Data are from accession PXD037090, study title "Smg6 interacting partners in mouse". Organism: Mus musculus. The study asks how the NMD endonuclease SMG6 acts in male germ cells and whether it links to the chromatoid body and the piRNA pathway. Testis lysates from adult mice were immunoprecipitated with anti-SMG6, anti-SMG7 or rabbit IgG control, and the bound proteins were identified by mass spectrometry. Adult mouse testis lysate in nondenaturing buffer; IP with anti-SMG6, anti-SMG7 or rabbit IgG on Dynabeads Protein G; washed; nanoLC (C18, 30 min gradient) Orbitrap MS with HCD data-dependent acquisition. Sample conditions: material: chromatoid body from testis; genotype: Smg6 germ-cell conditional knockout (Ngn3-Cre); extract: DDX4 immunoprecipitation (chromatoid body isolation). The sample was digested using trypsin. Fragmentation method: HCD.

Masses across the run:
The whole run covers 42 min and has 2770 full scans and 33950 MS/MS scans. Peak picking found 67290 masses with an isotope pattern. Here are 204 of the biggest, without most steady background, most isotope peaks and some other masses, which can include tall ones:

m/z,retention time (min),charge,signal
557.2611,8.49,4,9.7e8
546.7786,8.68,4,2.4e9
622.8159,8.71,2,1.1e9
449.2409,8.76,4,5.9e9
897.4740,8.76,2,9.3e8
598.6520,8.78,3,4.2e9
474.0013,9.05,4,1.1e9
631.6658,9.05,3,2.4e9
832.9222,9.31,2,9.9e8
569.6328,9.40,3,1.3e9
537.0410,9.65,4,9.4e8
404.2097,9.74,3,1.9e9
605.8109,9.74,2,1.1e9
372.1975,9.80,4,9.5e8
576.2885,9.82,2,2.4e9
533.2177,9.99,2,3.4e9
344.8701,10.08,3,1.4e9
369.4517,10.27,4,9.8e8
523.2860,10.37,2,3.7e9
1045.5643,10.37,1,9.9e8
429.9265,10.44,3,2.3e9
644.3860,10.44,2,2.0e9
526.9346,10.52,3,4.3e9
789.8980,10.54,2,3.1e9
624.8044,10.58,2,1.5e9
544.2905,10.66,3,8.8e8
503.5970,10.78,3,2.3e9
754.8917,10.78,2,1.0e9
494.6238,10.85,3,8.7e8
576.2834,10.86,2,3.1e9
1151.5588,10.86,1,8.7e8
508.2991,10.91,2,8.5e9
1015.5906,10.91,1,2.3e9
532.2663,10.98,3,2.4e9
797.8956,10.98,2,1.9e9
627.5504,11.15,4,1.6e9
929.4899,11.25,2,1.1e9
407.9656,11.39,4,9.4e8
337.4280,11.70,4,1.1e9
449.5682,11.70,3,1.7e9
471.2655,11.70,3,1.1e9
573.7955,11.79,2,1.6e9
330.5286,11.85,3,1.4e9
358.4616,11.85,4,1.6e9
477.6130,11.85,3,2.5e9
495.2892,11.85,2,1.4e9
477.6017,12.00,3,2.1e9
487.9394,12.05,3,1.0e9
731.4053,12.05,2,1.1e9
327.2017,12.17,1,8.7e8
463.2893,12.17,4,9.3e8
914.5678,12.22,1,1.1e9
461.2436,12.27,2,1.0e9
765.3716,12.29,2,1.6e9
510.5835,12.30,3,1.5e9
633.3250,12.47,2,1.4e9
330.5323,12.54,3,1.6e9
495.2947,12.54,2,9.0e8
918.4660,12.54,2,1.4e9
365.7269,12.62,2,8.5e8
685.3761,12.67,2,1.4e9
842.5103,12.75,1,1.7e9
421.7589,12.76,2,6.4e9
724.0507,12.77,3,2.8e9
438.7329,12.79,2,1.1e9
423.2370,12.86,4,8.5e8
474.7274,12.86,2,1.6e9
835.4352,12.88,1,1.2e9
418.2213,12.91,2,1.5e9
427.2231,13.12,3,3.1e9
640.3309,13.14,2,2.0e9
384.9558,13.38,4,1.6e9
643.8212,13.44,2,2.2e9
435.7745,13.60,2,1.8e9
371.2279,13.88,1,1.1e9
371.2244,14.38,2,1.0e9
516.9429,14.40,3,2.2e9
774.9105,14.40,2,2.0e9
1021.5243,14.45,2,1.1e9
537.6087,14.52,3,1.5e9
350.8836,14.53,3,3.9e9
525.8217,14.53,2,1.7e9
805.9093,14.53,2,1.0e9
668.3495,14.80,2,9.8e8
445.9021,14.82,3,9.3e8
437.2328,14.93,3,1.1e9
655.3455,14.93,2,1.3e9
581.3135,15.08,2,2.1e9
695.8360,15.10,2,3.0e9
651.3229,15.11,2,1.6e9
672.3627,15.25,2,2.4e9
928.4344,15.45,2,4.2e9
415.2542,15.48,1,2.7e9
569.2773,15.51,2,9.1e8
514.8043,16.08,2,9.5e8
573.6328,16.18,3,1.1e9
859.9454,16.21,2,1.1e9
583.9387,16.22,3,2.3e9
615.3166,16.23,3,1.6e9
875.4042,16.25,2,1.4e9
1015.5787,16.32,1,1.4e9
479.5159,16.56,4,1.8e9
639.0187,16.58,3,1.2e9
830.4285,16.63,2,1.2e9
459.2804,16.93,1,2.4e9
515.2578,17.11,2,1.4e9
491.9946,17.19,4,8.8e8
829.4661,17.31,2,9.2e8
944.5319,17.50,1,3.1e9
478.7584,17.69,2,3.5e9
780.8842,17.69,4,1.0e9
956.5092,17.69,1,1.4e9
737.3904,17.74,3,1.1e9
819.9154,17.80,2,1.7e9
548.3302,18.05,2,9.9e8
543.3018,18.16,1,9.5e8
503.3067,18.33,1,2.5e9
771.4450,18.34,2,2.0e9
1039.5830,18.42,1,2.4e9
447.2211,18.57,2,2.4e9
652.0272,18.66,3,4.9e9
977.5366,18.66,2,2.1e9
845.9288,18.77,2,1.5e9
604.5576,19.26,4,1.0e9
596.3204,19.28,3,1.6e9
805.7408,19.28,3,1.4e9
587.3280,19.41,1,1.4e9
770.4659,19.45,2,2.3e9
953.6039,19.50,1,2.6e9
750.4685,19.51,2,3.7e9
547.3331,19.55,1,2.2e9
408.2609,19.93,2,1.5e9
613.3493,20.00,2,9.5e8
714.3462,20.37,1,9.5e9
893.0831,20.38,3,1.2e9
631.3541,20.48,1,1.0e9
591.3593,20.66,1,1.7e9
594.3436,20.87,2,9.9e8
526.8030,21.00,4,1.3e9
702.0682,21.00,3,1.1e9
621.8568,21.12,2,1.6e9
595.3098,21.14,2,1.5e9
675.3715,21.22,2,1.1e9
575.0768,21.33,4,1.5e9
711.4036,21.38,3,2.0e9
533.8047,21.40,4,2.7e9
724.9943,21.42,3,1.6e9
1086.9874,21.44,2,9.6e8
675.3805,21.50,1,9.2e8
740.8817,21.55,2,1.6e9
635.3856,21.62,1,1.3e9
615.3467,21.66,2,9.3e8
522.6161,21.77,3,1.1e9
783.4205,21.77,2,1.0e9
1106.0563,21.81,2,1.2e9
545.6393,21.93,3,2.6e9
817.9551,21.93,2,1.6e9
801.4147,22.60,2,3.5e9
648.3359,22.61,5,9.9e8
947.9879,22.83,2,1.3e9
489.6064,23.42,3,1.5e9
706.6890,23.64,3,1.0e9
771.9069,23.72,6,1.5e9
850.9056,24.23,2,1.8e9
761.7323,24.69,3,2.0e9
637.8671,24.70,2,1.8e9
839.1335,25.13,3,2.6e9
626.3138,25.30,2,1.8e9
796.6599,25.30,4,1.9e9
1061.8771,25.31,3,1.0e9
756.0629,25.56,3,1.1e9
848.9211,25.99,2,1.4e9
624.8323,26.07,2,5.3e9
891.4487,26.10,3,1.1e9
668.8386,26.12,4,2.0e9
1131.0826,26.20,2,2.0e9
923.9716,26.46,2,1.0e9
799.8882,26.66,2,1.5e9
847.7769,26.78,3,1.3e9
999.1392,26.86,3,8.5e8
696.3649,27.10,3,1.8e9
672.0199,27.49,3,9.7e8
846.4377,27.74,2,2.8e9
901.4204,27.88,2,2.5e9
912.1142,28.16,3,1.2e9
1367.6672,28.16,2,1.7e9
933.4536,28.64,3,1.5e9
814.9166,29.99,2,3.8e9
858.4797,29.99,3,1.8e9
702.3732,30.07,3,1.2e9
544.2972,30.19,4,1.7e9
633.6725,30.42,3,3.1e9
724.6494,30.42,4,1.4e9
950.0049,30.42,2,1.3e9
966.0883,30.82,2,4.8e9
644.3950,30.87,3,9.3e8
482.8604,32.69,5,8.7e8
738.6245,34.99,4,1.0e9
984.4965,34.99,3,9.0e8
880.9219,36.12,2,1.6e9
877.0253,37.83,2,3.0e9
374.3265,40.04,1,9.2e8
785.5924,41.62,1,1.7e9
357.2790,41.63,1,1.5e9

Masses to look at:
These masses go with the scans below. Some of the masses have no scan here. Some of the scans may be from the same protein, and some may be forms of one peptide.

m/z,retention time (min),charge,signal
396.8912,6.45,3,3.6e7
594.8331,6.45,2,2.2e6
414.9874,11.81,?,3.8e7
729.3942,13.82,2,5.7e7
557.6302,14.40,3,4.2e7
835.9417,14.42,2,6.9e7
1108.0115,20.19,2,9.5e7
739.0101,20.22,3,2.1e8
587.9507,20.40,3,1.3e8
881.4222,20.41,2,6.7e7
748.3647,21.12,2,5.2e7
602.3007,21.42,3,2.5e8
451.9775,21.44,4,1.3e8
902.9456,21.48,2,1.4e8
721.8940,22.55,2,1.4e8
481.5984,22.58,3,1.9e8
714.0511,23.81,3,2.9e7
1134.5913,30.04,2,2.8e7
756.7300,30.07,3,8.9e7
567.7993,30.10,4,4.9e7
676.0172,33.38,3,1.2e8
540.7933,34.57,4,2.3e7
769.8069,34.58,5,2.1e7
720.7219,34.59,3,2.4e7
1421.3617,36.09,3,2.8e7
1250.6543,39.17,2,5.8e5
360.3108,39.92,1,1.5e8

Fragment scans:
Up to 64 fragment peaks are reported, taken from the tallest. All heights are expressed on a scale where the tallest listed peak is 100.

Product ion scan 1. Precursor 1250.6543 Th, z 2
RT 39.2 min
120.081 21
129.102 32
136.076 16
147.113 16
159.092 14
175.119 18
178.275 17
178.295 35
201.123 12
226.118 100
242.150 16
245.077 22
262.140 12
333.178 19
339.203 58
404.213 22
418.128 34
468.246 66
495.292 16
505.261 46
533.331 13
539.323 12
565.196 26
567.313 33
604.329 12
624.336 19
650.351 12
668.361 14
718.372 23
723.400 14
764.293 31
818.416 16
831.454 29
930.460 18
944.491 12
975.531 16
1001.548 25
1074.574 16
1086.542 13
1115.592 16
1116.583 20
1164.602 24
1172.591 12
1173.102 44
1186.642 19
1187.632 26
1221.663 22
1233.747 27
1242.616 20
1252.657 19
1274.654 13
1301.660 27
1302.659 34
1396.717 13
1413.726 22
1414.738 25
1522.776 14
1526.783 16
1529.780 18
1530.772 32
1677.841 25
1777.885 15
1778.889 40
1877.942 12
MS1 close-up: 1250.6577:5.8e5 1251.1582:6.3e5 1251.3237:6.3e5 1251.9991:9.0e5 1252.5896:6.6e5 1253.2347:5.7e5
Best match: GVPQIEVTFDIDANGILNVTAADK
Probability: 99%
Peak annotations: imm(F) (120.081), a2+ (129.102), y1+ (147.113), y2+ (262.140), y3+ (333.178), PQI internal (339.203), y4+ (404.213), PQIE internal (468.246), b5+ (495.292), y5+ (505.261), PQIEV internal (567.313), y6+ (604.329), b6+ (624.336), PQIEVT internal (668.361), y7+ (718.372), b7+ (723.400), y8+ (831.454), y18-NH3++ (930.460), y10+ (1001.548), b10+ (1086.542), y11+ (1115.592), y22++ (1172.591), y12+ (1186.642), y13+ (1301.660), y13+ isotope (1302.659), y14+ (1414.738), y15+ (1529.780), y15+ isotope (1530.772), y17+ (1777.885)

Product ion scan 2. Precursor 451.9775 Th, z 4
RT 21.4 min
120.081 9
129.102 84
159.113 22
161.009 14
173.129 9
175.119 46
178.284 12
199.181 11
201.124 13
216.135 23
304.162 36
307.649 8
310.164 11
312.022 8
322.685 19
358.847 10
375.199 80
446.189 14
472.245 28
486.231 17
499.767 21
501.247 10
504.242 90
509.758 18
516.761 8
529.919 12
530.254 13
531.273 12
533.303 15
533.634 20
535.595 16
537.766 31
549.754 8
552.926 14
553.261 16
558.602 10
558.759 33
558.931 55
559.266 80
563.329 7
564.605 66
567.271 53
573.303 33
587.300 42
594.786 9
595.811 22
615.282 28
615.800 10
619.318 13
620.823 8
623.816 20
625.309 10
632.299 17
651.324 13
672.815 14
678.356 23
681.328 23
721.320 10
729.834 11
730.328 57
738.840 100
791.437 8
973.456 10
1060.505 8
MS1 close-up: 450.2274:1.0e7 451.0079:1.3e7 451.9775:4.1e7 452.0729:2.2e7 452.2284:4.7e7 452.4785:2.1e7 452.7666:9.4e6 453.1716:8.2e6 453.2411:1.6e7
Best match: LSKDDIDRMVQEAER
Probability: 99%
Peak annotations: a2+ (173.129), y1+ (175.119), b2+ (201.124), SK internal (216.135), y2+ (304.162), y5-H2O++ (307.649), b9+++ (358.847), y3+ (375.199), SKDD internal (446.189), b8++ (472.245), y4-H2O+ (486.231), b13+++ (501.247), y4+ (504.242), y8++ (509.758), y13+++ (535.595), b9++ (537.766), y9-NH3++ (558.759), y14+++ (564.605), y9++ (567.271), b10++ (587.300), y10++ (623.816), y5+ (632.299), b11++ (651.324), y11-NH3++ (672.815), y11++ (681.328), y12-H2O++ (729.834), y12-NH3++ (730.328), y12++ (738.840)

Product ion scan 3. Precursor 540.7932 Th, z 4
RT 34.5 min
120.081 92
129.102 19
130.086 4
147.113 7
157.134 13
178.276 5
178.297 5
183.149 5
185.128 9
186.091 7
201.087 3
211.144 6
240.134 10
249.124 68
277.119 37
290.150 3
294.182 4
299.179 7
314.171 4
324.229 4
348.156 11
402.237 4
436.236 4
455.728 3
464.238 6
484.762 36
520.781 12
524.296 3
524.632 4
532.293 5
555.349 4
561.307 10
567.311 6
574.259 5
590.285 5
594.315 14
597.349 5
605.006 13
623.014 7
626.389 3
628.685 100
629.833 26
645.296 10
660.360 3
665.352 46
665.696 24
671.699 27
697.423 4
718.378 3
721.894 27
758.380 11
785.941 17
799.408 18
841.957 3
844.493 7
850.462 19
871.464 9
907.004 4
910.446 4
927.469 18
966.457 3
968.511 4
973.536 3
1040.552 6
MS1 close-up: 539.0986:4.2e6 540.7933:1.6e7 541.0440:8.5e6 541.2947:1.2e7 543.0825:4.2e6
Best match: FEALEKIAAFLQSDRFFK
Probability: 99%
Peak annotations: imm(F) (120.081), y1-H2O+ (129.102), y1-NH3+ (130.086), y1+ (147.113), AL-CO internal (157.134), AL internal (185.128), EA internal (201.087), a2+ (249.124), b2+ (277.119), AAF internal (290.150), y2+ (294.182), y4++ (299.179), EAL internal (314.171), b3+ (348.156), y7-NH3++ (455.728), y7++ (464.238), y8++ (520.781), y13+++ (524.296), y13+++ isotope (524.632), y14+++ (567.311), b5+ (590.285), y9++ (594.315), y4+ (597.349), y15+++ (605.006), y16+++ (628.685), y10++ (629.833), y11++ (665.352), y17+++ (671.699), b6+ (718.378), y12++ (721.894), y13++ (785.941), y6+ (799.408), y14-NH3++ (841.957), y14++ (850.462), y15++ (907.004), y7-NH3+ (910.446), y7+ (927.469), b9+ (973.536), y8+ (1040.552)

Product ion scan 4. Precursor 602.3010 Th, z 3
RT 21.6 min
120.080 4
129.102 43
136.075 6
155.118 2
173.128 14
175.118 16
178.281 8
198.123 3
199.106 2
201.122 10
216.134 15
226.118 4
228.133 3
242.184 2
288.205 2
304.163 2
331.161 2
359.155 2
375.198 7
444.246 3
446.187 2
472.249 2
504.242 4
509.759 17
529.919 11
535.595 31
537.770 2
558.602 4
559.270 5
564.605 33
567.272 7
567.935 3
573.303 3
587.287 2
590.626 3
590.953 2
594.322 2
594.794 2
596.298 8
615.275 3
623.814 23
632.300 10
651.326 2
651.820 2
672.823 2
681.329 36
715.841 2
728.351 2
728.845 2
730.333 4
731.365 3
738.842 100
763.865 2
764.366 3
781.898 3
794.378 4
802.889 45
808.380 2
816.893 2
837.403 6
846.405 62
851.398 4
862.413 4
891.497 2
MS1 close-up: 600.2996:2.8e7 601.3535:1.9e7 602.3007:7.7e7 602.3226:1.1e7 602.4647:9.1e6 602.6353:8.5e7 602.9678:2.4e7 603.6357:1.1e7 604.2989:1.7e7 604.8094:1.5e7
The same neutral mass as scan 2, at another charge and at about the same time. Recurring here: that scan's y5+, y8++, y9++, y10++, y11++, y12++, y13+++ and y14+++.
Best match: LSKDDIDRMVQEAER
Probability: 99%
Peak annotations: a2+ (173.128), y1+ (175.118), SK-H2O internal (198.123), b2+ (201.122), SK internal (216.134), VQ internal (228.133), y2+ (304.163), SKD internal (331.161), KDD internal (359.155), y3+ (375.198), b4+ (444.246), SKDD internal (446.187), b8++ (472.249), y4+ (504.242), y8++ (509.759), y13+++ (535.595), b9++ (537.770), b5+ (559.270), y14+++ (564.605), y9++ (567.272), precursor-H2O+++ (596.298), y5-NH3+ (615.275), y10++ (623.814), y5+ (632.300), b11++ (651.326), y11-NH3++ (672.823), y11++ (681.329), y12-NH3++ (730.333), y6+ (731.365), y12++ (738.842), y13-NH3++ (794.378), y13++ (802.889), y14-H2O++ (837.403), y14++ (846.405), y7+ (862.413)

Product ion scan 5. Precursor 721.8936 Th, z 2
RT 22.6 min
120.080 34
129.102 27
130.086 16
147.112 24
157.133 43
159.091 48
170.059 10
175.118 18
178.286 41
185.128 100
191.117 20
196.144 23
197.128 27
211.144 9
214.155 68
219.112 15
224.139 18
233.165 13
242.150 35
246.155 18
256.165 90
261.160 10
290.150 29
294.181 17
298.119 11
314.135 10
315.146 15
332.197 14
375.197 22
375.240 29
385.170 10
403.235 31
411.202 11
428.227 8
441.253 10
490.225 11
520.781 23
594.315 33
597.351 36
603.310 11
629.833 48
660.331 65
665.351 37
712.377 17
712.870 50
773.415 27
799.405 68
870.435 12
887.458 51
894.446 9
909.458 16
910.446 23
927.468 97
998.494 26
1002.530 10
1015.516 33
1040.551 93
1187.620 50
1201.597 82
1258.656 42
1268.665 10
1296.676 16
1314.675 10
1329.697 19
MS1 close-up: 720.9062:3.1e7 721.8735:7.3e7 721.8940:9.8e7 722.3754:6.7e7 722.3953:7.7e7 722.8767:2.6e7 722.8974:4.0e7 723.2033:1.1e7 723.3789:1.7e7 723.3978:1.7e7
Relative to scan 3, the neutral mass is about 717.37 Da lighter. Shared peaks include that scan's y4+, y6+, y7+, y8+, y8++, y9++, y10++ and y11++. Shifted by that mass: that scan's b9+ to 256.165 (b3+ here).
Best match: IAAFLQSDRFFK
Probability: 99%
Peak annotations: imm(F) (120.080), y1-H2O+ (129.102), y1-NH3+ (130.086), y1+ (147.112), a2+ (157.133), b2+ (185.128), AF-CO internal (191.117), LQ-CO internal (214.155), AF internal (219.112), FL-CO internal (233.165), LQ internal (242.150), b3+ (256.165), FL internal (261.160), AAF internal (290.150), y2+ (294.181), AFL internal (332.197), a4+ (375.240), b4+ (403.235), y3+ (441.253), y8++ (520.781), y9++ (594.315), y4+ (597.351), y10++ (629.833), y11++ (665.351), y5+ (712.377), y6+ (799.405), y7-H2O+ (909.458), y7-NH3+ (910.446), y7+ (927.468), b9+ (1002.530), y8+ (1040.551), y9+ (1187.620), y10+ (1258.656), b11+ (1296.676), y11+ (1329.697)

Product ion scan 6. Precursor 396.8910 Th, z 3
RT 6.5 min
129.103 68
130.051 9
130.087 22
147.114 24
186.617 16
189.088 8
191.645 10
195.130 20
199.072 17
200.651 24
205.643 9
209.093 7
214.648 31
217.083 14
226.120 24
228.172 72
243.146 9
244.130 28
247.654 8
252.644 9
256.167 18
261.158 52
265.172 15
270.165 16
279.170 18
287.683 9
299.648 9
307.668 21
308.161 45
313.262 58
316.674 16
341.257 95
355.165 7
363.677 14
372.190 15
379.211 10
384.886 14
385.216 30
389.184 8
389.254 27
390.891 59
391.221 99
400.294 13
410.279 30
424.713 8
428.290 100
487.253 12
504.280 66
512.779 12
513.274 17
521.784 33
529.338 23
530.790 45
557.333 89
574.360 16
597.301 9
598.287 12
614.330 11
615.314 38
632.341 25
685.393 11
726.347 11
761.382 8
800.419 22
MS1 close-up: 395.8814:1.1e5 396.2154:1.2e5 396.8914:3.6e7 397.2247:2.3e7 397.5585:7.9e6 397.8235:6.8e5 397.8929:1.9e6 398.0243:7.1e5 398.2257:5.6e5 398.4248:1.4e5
Best match: GK(me3)ISEQDKNK
Probability: 90%
Peak annotations: y1-H2O+ (129.103), y1-NH3+ (130.087), y1+ (147.114), y3-NH3++ (186.617), SE-CO internal (189.088), y3++ (195.130), SE-H2O internal (199.072), b4-H2O++ (205.643), b4++ (214.648), SE internal (217.083), b2+ (228.172), y2-H2O+ (243.146), y2-NH3+ (244.130), y4++ (252.644), y2+ (261.158), b5-H2O++ (270.165), b5++ (279.170), y5-H2O++ (307.668), y5-NH3++ (308.161), a3+ (313.262), y5++ (316.674), b3+ (341.257), y6-H2O++ (372.190), y3+ (389.254), precursor-H2O+++ (390.891), precursor-NH3+++ (391.221), a4+ (400.294), b4-H2O+ (410.279), y7++ (424.713), b4+ (428.290), y4-NH3+ (487.253), y4+ (504.280), b9-H2O++ (512.779), b9-NH3++ (513.274), b9++ (521.784), a5+ (529.338), b5+ (557.333), y5-H2O+ (614.330), y5-NH3+ (615.314), y5+ (632.341), b6+ (685.393), y6+ (761.382), b7+ (800.419)

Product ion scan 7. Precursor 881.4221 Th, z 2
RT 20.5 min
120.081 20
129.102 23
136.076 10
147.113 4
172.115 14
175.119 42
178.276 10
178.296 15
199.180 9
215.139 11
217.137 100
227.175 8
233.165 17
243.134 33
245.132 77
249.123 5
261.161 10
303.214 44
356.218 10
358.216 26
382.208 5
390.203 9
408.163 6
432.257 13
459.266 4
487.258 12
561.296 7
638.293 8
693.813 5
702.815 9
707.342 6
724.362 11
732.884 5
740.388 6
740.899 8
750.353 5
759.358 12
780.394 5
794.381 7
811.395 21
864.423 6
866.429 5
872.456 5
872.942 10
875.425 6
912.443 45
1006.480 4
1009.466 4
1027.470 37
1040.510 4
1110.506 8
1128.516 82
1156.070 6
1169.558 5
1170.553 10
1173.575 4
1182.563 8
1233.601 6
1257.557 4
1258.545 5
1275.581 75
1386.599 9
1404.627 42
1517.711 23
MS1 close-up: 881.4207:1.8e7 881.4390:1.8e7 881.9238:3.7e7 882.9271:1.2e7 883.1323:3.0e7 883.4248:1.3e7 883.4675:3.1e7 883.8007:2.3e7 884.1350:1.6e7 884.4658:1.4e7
Best match: MLLEFTDTSYEEKR
Probability: 99%
Peak annotations: imm(F) (120.081), imm(Y) (136.076), y1+ (175.119), LL-CO internal (199.180), LE-CO internal (215.139), a2+ (217.137), LL internal (227.175), LE internal (243.134), b2+ (245.132), FT internal (249.123), y2+ (303.214), LLE internal (356.218), b3+ (358.216), LEF internal (390.203), y3+ (432.257), a4+ (459.266), b4+ (487.258), y4+ (561.296), y10++ (638.293), y11-H2O++ (693.813), y11++ (702.815), y5-NH3+ (707.342), y5+ (724.362), y12-H2O++ (750.353), y12++ (759.358), y6+ (811.395), y7+ (912.443), y8-H2O+ (1009.466), y8+ (1027.470), y9-H2O+ (1110.506), y9+ (1128.516), y10+ (1275.581), y11+ (1404.627), y12+ (1517.711)

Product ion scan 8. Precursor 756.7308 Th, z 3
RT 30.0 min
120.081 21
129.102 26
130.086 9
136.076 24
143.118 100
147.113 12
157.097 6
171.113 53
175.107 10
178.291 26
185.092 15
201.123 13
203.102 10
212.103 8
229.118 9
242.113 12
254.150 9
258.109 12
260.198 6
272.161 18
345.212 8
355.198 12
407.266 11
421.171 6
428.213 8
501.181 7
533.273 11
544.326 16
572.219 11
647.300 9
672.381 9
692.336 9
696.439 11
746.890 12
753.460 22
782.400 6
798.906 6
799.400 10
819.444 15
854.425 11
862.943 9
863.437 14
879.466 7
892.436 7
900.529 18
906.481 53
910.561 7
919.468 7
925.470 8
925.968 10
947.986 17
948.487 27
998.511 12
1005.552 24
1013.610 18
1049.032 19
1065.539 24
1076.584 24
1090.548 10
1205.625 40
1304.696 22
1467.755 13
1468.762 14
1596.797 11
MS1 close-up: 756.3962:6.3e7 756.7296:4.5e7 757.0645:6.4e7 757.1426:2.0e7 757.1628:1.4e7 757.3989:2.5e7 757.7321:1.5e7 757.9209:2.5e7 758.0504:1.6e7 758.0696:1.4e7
Best match: AVTTGLQEYVEAVSFQHFIK picked at isotope +1
Probability: 90%
Peak annotations: imm(F) (120.081), y1-H2O+ (129.102), y1-NH3+ (130.086), imm(Y) (136.076), a2+ (143.118), y1+ (147.113), b2+ (171.113), TT-CO internal (175.107), TT-H2O internal (185.092), VT internal (201.123), TT internal (203.102), VE internal (229.118), b3-H2O+ (254.150), QE internal (258.109), y2+ (260.198), b3+ (272.161), b4-H2O+ (355.198), y3+ (407.266), QEY internal (421.171), GLQE internal (428.213), y4+ (544.326), y5+ (672.381), b8-H2O+ (782.400), y13++ (798.906), y6+ (819.444), y14-NH3++ (854.425), y14++ (862.943), y14++ isotope (863.437), y7+ (906.481), y15++ (919.468), y16++ (947.986), y16++ isotope (948.487), y17++ (998.511), y8+ (1005.552), y18++ (1049.032), y9+ (1076.584), y10+ (1205.625), y11+ (1304.696), y12+ (1467.755), y12+ isotope (1468.762), y13+ (1596.797)

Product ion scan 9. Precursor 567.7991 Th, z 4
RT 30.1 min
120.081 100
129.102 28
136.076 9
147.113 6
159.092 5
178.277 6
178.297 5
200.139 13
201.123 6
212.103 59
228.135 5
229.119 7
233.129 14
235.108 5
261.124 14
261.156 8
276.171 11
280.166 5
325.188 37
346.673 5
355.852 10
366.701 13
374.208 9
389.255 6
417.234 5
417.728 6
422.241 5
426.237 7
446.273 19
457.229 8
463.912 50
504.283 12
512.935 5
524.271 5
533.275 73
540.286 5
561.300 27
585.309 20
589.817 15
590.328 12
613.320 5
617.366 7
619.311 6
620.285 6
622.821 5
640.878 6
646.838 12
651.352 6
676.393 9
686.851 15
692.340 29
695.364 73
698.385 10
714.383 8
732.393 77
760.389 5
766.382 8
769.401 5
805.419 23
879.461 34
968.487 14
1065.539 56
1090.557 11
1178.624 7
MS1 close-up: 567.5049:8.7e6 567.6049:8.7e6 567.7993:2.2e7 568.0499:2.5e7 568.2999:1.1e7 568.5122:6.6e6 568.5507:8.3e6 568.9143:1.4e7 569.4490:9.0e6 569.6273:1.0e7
Best match: FKLDLDFPNLPYLMDGKNK
Probability: 99%
Peak annotations: imm(F) (120.081), y1-H2O+ (129.102), imm(Y) (136.076), y1+ (147.113), NL-CO internal (200.139), LD-CO internal (201.123), PN internal (212.103), NL internal (228.135), LD internal (229.119), PY-CO internal (233.129), PY internal (261.124), y2+ (261.156), b2+ (276.171), PNL internal (325.188), y6++ (346.673), y9+++ (355.852), b6++ (366.701), LPY internal (374.208), b3+ (389.255), PNLP internal (422.241), y4+ (446.273), LDLD internal (457.229), y12+++ (463.912), b4+ (504.283), y13+++ (512.935), y9-H2O++ (524.271), y9++ (533.275), y5+ (561.300), y10++ (589.817), b5+ (617.366), y11++ (646.838), y12-NH3++ (686.851), y6+ (692.340), y12++ (695.364), PNLPYL internal (698.385), b6-H2O+ (714.383), b6+ (732.393), y13-NH3++ (760.389), y7+ (805.419), b7+ (879.461), y8+ (968.487), y9+ (1065.539), b9+ (1090.557), y10+ (1178.624)

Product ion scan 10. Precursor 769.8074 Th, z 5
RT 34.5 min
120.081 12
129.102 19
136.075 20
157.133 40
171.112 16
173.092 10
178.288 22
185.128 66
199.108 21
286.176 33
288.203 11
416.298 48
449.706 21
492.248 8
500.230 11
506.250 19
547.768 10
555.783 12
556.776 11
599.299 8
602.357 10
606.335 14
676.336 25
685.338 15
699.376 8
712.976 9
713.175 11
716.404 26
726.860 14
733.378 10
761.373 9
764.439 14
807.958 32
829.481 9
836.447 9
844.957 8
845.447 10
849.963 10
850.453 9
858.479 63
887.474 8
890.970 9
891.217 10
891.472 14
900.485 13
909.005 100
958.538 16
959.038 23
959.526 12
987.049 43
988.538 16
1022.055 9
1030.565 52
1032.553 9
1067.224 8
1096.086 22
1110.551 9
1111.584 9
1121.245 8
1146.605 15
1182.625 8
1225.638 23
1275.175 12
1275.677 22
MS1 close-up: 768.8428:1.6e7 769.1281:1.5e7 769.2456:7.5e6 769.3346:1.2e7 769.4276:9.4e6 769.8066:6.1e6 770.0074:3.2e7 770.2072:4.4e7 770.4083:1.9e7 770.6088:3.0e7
Best match: LATPTYGDLNHLVSATMSGVTTSLRFPGQLNADLRK
Probability: 99%
Peak annotations: imm(F) (120.081), y1-H2O+ (129.102), imm(Y) (136.075), a2+ (157.133), TP-CO internal (171.112), AT internal (173.092), b2+ (185.128), TP internal (199.108), b3+ (286.176), y3+ (416.298), y5+ (602.357), y16+++ (606.335), y6-NH3+ (699.376), y6+ (716.404), y13++ (764.439), y14++ (807.958), y7+ (829.481), y15-NH3++ (849.963), y24+++ (850.453), y15++ (858.479), y16-NH3++ (900.485), y16++ (909.005), y17++ (958.538), y17++ isotope (959.038), y18++ (987.049), y19-NH3++ (1022.055), y19++ (1030.565), y20++ (1096.086), y31+++ (1121.245), y21++ (1146.605), y23++ (1225.638), y24++ (1275.175), y24++ isotope (1275.677)

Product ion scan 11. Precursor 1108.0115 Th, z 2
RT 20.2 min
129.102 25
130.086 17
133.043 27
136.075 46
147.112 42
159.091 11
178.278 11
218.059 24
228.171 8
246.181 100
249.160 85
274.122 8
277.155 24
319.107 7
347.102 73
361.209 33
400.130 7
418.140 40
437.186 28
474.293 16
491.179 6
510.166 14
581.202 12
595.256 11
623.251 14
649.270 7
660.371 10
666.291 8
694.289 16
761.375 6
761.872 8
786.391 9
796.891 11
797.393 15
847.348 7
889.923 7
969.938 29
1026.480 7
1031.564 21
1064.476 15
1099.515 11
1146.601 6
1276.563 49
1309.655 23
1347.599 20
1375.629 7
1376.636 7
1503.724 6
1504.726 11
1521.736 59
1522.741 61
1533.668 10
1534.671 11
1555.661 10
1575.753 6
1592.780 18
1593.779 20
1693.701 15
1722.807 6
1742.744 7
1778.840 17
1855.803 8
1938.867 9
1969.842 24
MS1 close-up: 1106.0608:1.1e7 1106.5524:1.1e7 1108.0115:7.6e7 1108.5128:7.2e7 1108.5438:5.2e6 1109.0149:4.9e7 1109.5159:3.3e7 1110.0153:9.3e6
Best match: YIC(cam)GEAPDYDRSQWLDVK
Probability: 99%
Peak annotations: y1-H2O+ (129.102), y1-NH3+ (130.086), imm(C(cam)) (133.043), imm(Y) (136.075), y1+ (147.112), imm(W) (159.091), C(cam)G internal (218.059), y2-H2O+ (228.171), y2+ (246.181), a2+ (249.160), IC(cam) internal (274.122), b2+ (277.155), C(cam)GE internal (347.102), y3+ (361.209), C(cam)GEA internal (418.140), b3+ (437.186), y4+ (474.293), PDYD internal (491.179), a5+ (595.256), b5+ (623.251), y5+ (660.371), a6+ (666.291), b6+ (694.289), y12++ (761.375), y12++ isotope (761.872), y13++ (796.891), y13++ isotope (797.393), y15++ (889.923), y16++ (969.938), y17++ (1026.480), y8+ (1031.564), y9+ (1146.601), y10+ (1309.655), y12-H2O+ (1503.724), y12-H2O+ isotope (1504.726), y12+ (1521.736), y12+ isotope (1522.741), b13+ (1555.661), y13-NH3+ (1575.753), y13+ (1592.780), y13+ isotope (1593.779), y15+ (1778.840), y16+ (1938.867), b16+ (1969.842)

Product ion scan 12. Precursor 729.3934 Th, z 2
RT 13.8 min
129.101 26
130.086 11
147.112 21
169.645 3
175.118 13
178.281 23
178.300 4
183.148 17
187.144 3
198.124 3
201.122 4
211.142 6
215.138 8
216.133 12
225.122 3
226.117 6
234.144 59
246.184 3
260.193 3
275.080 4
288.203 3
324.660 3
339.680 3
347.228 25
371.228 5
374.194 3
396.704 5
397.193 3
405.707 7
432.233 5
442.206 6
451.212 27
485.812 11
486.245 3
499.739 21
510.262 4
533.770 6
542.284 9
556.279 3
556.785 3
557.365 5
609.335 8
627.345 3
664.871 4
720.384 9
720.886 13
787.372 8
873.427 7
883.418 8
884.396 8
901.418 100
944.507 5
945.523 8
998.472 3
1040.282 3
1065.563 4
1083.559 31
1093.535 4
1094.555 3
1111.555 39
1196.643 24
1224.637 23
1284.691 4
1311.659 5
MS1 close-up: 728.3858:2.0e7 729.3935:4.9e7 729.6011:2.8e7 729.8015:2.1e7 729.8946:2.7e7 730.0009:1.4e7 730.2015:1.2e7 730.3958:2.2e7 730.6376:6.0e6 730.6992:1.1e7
Best match: ELERVC(cam)NPIISK
Probability: 99%
Peak annotations: y1-H2O+ (129.101), y1-NH3+ (130.086), y1+ (147.112), PI-CO internal (183.148), IS internal (201.122), PI internal (211.142), a2+ (215.138), y2-H2O+ (216.133), b2-H2O+ (225.122), y2+ (234.144), C(cam)N internal (275.080), y3+ (347.228), b7-H2O++ (442.206), b7++ (451.212), b8++ (499.739), b4-H2O+ (510.262), b9++ (556.279), b9++ isotope (556.785), y5+ (557.365), b5-H2O+ (609.335), b5+ (627.345), y11++ (664.871), precursor-H2O++ (720.384), precursor-H2O++ isotope (720.886), b6+ (787.372), a7+ (873.427), b7-NH3+ (884.396), b7+ (901.418), b8+ (998.472), a9+ (1083.559), b9-H2O+ (1093.535), b9+ (1111.555), a10+ (1196.643), b10+ (1224.637), b11+ (1311.659)

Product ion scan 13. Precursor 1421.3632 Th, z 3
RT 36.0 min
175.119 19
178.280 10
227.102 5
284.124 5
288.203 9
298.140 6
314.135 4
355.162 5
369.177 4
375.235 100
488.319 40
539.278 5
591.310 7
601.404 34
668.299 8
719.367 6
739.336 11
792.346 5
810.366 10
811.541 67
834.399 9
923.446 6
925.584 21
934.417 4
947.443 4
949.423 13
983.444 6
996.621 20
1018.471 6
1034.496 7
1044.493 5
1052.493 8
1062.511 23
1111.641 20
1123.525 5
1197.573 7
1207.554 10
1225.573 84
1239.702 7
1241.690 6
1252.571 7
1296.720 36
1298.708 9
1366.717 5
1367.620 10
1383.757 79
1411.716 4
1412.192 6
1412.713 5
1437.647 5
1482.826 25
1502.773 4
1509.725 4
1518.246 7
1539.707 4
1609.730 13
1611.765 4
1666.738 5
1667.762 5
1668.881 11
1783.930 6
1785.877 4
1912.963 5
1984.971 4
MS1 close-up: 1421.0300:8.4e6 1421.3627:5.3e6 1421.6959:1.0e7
Best match: unassigned

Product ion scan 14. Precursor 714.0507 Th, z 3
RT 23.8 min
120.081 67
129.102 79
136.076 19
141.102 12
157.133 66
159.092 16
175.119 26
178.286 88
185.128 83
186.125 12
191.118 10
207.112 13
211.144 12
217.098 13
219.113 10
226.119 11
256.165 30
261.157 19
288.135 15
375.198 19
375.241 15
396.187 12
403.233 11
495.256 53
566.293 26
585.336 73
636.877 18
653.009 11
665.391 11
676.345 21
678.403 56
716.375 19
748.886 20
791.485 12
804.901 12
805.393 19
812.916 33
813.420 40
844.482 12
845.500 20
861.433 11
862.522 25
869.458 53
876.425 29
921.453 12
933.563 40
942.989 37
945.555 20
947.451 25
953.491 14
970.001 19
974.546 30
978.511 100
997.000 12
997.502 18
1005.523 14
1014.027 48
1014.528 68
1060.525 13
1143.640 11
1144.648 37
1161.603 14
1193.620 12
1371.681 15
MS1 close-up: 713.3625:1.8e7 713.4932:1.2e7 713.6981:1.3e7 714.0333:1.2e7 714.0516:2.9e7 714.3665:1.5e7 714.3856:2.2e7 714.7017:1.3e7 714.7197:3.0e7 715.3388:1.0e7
Compared with scan 5, the neutral mass is about 697.36 Da heavier. Recurring here: scan 5's b2+, b3+ and b4+. Moved by the same mass, divided by the ion's charge: scan 5's y8++ to 869.458 (y14++ here), y9++ to 942.989 (y15++ here), y10++ to 978.511 (y16++ here), y11++ to 1014.027 (y17++ here).
Best match: IAAFLQSDRFFKMPINNK
Probability: 99%
Peak annotations: imm(F) (120.081), y1-H2O+ (129.102), a2+ (157.133), b2+ (185.128), AF-CO internal (191.118), PI internal (211.144), AF internal (219.113), b3+ (256.165), y2+ (261.157), y3+ (375.198), a4+ (375.241), b4+ (403.233), y5+ (585.336), y6+ (716.375), y12++ (748.886), y13++ (812.916), y13++ isotope (813.420), y14++ (869.458), y15++ (942.989), y16-NH3++ (970.001), y16++ (978.511), y17-NH3++ (1005.523), y17++ (1014.027), y17++ isotope (1014.528)

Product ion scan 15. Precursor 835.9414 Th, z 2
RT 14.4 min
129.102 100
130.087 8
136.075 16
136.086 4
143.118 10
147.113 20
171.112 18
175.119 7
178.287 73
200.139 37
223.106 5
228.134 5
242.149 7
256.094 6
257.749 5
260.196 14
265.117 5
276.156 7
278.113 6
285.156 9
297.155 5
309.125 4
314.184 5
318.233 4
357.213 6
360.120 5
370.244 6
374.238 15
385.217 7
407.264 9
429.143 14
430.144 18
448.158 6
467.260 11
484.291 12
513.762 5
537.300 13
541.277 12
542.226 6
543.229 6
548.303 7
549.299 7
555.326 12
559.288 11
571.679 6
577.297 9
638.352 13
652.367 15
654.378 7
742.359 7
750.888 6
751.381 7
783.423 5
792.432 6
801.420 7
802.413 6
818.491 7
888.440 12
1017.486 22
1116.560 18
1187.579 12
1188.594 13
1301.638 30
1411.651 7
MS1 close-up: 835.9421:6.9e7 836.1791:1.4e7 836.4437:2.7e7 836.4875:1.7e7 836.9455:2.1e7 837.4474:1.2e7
Best match: VAAKNAVESYTYNIK
Probability: 99%
Peak annotations: y1-H2O+ (129.102), y1-NH3+ (130.087), imm(Y) (136.075), a2+ (143.118), y1+ (147.113), b2+ (171.112), b3+ (242.149), y2+ (260.196), NAV internal (285.156), AKN internal (314.184), y3-NH3+ (357.213), b4+ (370.244), y3+ (374.238), AAKN internal (385.217), b5-NH3+ (467.260), b5+ (484.291), y4+ (537.300), YTYN internal (542.226), b6+ (555.326), b11-NH3++ (559.288), y5+ (638.352), y13++ (750.888), b8+ (783.423), y6+ (801.420), y7+ (888.440), y8+ (1017.486), y9+ (1116.560), y10+ (1187.579), y11+ (1301.638)

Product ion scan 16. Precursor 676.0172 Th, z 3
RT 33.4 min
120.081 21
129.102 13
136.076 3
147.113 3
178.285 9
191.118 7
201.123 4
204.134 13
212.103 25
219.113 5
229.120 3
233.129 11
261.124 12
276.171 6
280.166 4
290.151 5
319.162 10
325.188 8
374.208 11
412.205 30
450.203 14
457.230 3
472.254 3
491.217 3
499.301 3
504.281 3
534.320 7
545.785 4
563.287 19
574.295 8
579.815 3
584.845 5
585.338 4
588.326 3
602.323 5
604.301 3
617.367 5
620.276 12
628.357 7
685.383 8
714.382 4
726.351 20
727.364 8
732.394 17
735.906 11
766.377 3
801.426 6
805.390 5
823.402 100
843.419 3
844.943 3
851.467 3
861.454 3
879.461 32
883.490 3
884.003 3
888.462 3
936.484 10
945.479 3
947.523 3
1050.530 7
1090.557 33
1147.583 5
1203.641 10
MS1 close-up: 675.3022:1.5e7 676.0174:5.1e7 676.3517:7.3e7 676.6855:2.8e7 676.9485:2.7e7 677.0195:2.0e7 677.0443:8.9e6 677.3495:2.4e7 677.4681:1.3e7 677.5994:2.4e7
Relative to scan 9, the neutral mass is about 242.14 Da lighter. Shared peaks include that scan's b2+, b4+, b5+, b6+, b7+, b9+ and y1+. Shifted by that mass: that scan's y4+ to 204.134 (y2+ here), y5+ to 319.162 (y3+ here), y6+ to 450.203 (y4+ here), y7+ to 563.287 (y5+ here), y8+ to 726.351 (y6+ here).
Best match: FKLDLDFPNLPYLMDGK
Probability: 99%
Peak annotations: imm(F) (120.081), y1-H2O+ (129.102), imm(Y) (136.076), y1+ (147.113), LD-CO internal (201.123), y2+ (204.134), PN internal (212.103), LD internal (229.120), PY-CO internal (233.129), PY internal (261.124), b2+ (276.171), y3+ (319.162), PNL internal (325.188), LPY internal (374.208), y7++ (412.205), y4+ (450.203), LDLD internal (457.230), FPNL internal (472.254), DLDF internal (491.217), b4+ (504.281), b9++ (545.785), y5+ (563.287), y10++ (574.295), b10++ (602.323), b5+ (617.367), PYLMD internal (620.276), b6-H2O+ (714.382), y6+ (726.351), b6+ (732.394), y7-H2O+ (805.390), y7+ (823.402), a7+ (851.467), b7-H2O+ (861.454), b7+ (879.461), y8+ (936.484), y9+ (1050.530), b9+ (1090.557), y10+ (1147.583), b10+ (1203.641)

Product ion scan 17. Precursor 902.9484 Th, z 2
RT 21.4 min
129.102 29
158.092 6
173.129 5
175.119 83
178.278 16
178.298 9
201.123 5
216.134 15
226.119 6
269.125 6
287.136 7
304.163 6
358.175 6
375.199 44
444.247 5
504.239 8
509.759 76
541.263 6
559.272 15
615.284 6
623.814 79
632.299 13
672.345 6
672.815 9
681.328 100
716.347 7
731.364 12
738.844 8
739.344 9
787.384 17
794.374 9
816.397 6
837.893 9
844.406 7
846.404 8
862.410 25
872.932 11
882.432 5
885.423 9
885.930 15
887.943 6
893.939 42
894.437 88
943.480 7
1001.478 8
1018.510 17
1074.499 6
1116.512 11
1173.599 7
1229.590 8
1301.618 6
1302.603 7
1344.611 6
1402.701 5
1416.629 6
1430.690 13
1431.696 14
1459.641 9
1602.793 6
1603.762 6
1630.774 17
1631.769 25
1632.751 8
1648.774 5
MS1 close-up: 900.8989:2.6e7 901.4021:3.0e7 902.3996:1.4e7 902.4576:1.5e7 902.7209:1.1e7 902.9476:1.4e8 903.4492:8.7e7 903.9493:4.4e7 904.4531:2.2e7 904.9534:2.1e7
The same neutral mass as scan 4, at another charge and at about the same time. Shared peaks include that scan's y5+, y6+, y7+, y8++, y10++, y11++, y12++ and y14++.
Best match: LSKDDIDRMVQEAER
Probability: 99%
Peak annotations: y1-NH3+ (158.092), a2+ (173.129), y1+ (175.119), b2+ (201.123), SK internal (216.134), y2-NH3+ (287.136), y2+ (304.163), y3-NH3+ (358.175), y3+ (375.199), b4+ (444.247), y4+ (504.239), y8++ (509.759), b5-H2O+ (541.263), b5+ (559.272), y10++ (623.814), y5+ (632.299), y11-NH3++ (672.815), y11++ (681.328), y6+ (731.364), y12++ (738.844), y12++ isotope (739.344), b7+ (787.384), y13-NH3++ (794.374), y14-NH3++ (837.893), y7-H2O+ (844.406), y14++ (846.404), y7+ (862.410), precursor-H2O++ (893.939), precursor-NH3++ (894.437), b8+ (943.480), y8-NH3+ (1001.478), y8+ (1018.510), y9-NH3+ (1116.512), b10+ (1173.599), y10-NH3+ (1229.590), y11-NH3+ (1344.611), a12+ (1402.701), b12+ (1430.690), b12+ isotope (1431.696), y12-NH3+ (1459.641), b14+ (1630.774), b14+ isotope (1631.769)

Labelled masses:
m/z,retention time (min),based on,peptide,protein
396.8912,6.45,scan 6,GK(me3)ISEQDKNK,Hspa2
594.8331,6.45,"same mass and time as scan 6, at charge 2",GK(me3)ISEQDKNK,Hspa2
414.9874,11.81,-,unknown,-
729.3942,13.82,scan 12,ELERVC(cam)NPIISK,Hspa2
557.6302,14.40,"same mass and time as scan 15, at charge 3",VAAKNAVESYTYNIK,Hspa2
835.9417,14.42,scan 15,VAAKNAVESYTYNIK,Hspa2
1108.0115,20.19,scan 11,YIC(cam)GEAPDYDRSQWLDVK,Gstm5
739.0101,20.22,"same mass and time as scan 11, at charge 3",YIC(cam)GEAPDYDRSQWLDVK,Gstm5
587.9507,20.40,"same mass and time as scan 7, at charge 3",MLLEFTDTSYEEKR,Gstm5
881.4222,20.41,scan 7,MLLEFTDTSYEEKR,Gstm5
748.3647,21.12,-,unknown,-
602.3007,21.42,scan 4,LSKDDIDRMVQEAER,Hspa2
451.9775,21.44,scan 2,LSKDDIDRMVQEAER,Hspa2
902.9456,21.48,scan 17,LSKDDIDRMVQEAER,Hspa2
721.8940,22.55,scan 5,IAAFLQSDRFFK,Gstm5
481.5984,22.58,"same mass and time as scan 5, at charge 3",IAAFLQSDRFFK,Gstm5
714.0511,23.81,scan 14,IAAFLQSDRFFKMPINNK,Gstm5
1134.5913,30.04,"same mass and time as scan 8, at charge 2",AVTTGLQEYVEAVSFQHFIK picked at isotope +1,Tsnax
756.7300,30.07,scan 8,AVTTGLQEYVEAVSFQHFIK picked at isotope +1,Tsnax
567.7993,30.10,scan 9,FKLDLDFPNLPYLMDGKNK,Gstm5
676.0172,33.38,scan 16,FKLDLDFPNLPYLMDGK,Gstm5
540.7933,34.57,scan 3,FEALEKIAAFLQSDRFFK,Gstm5
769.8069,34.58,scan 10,LATPTYGDLNHLVSATMSGVTTSLRFPGQLNADLRK,Tubb3
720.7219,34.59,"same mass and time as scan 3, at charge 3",FEALEKIAAFLQSDRFFK,Gstm5
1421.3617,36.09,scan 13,unknown,-
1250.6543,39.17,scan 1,GVPQIEVTFDIDANGILNVTAADK,Hspa2
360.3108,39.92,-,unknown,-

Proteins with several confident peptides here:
- Scans 1, 2, 4, 6, 12, 15 and 17: 5 peptides of Heat shock-related 70 kDa protein 2 (Hspa2, P17156). These scans cover residues 473-496, 513-527, 539-553, 563-572 and 601-612 of its 633 residues.
- Scans 3, 5, 7, 9, 11, 14 and 16: 7 peptides of Glutathione S-transferase Mu 5 (Gstm5, P48774). These scans cover residues 22-72 and 191-214 of its 224 residues.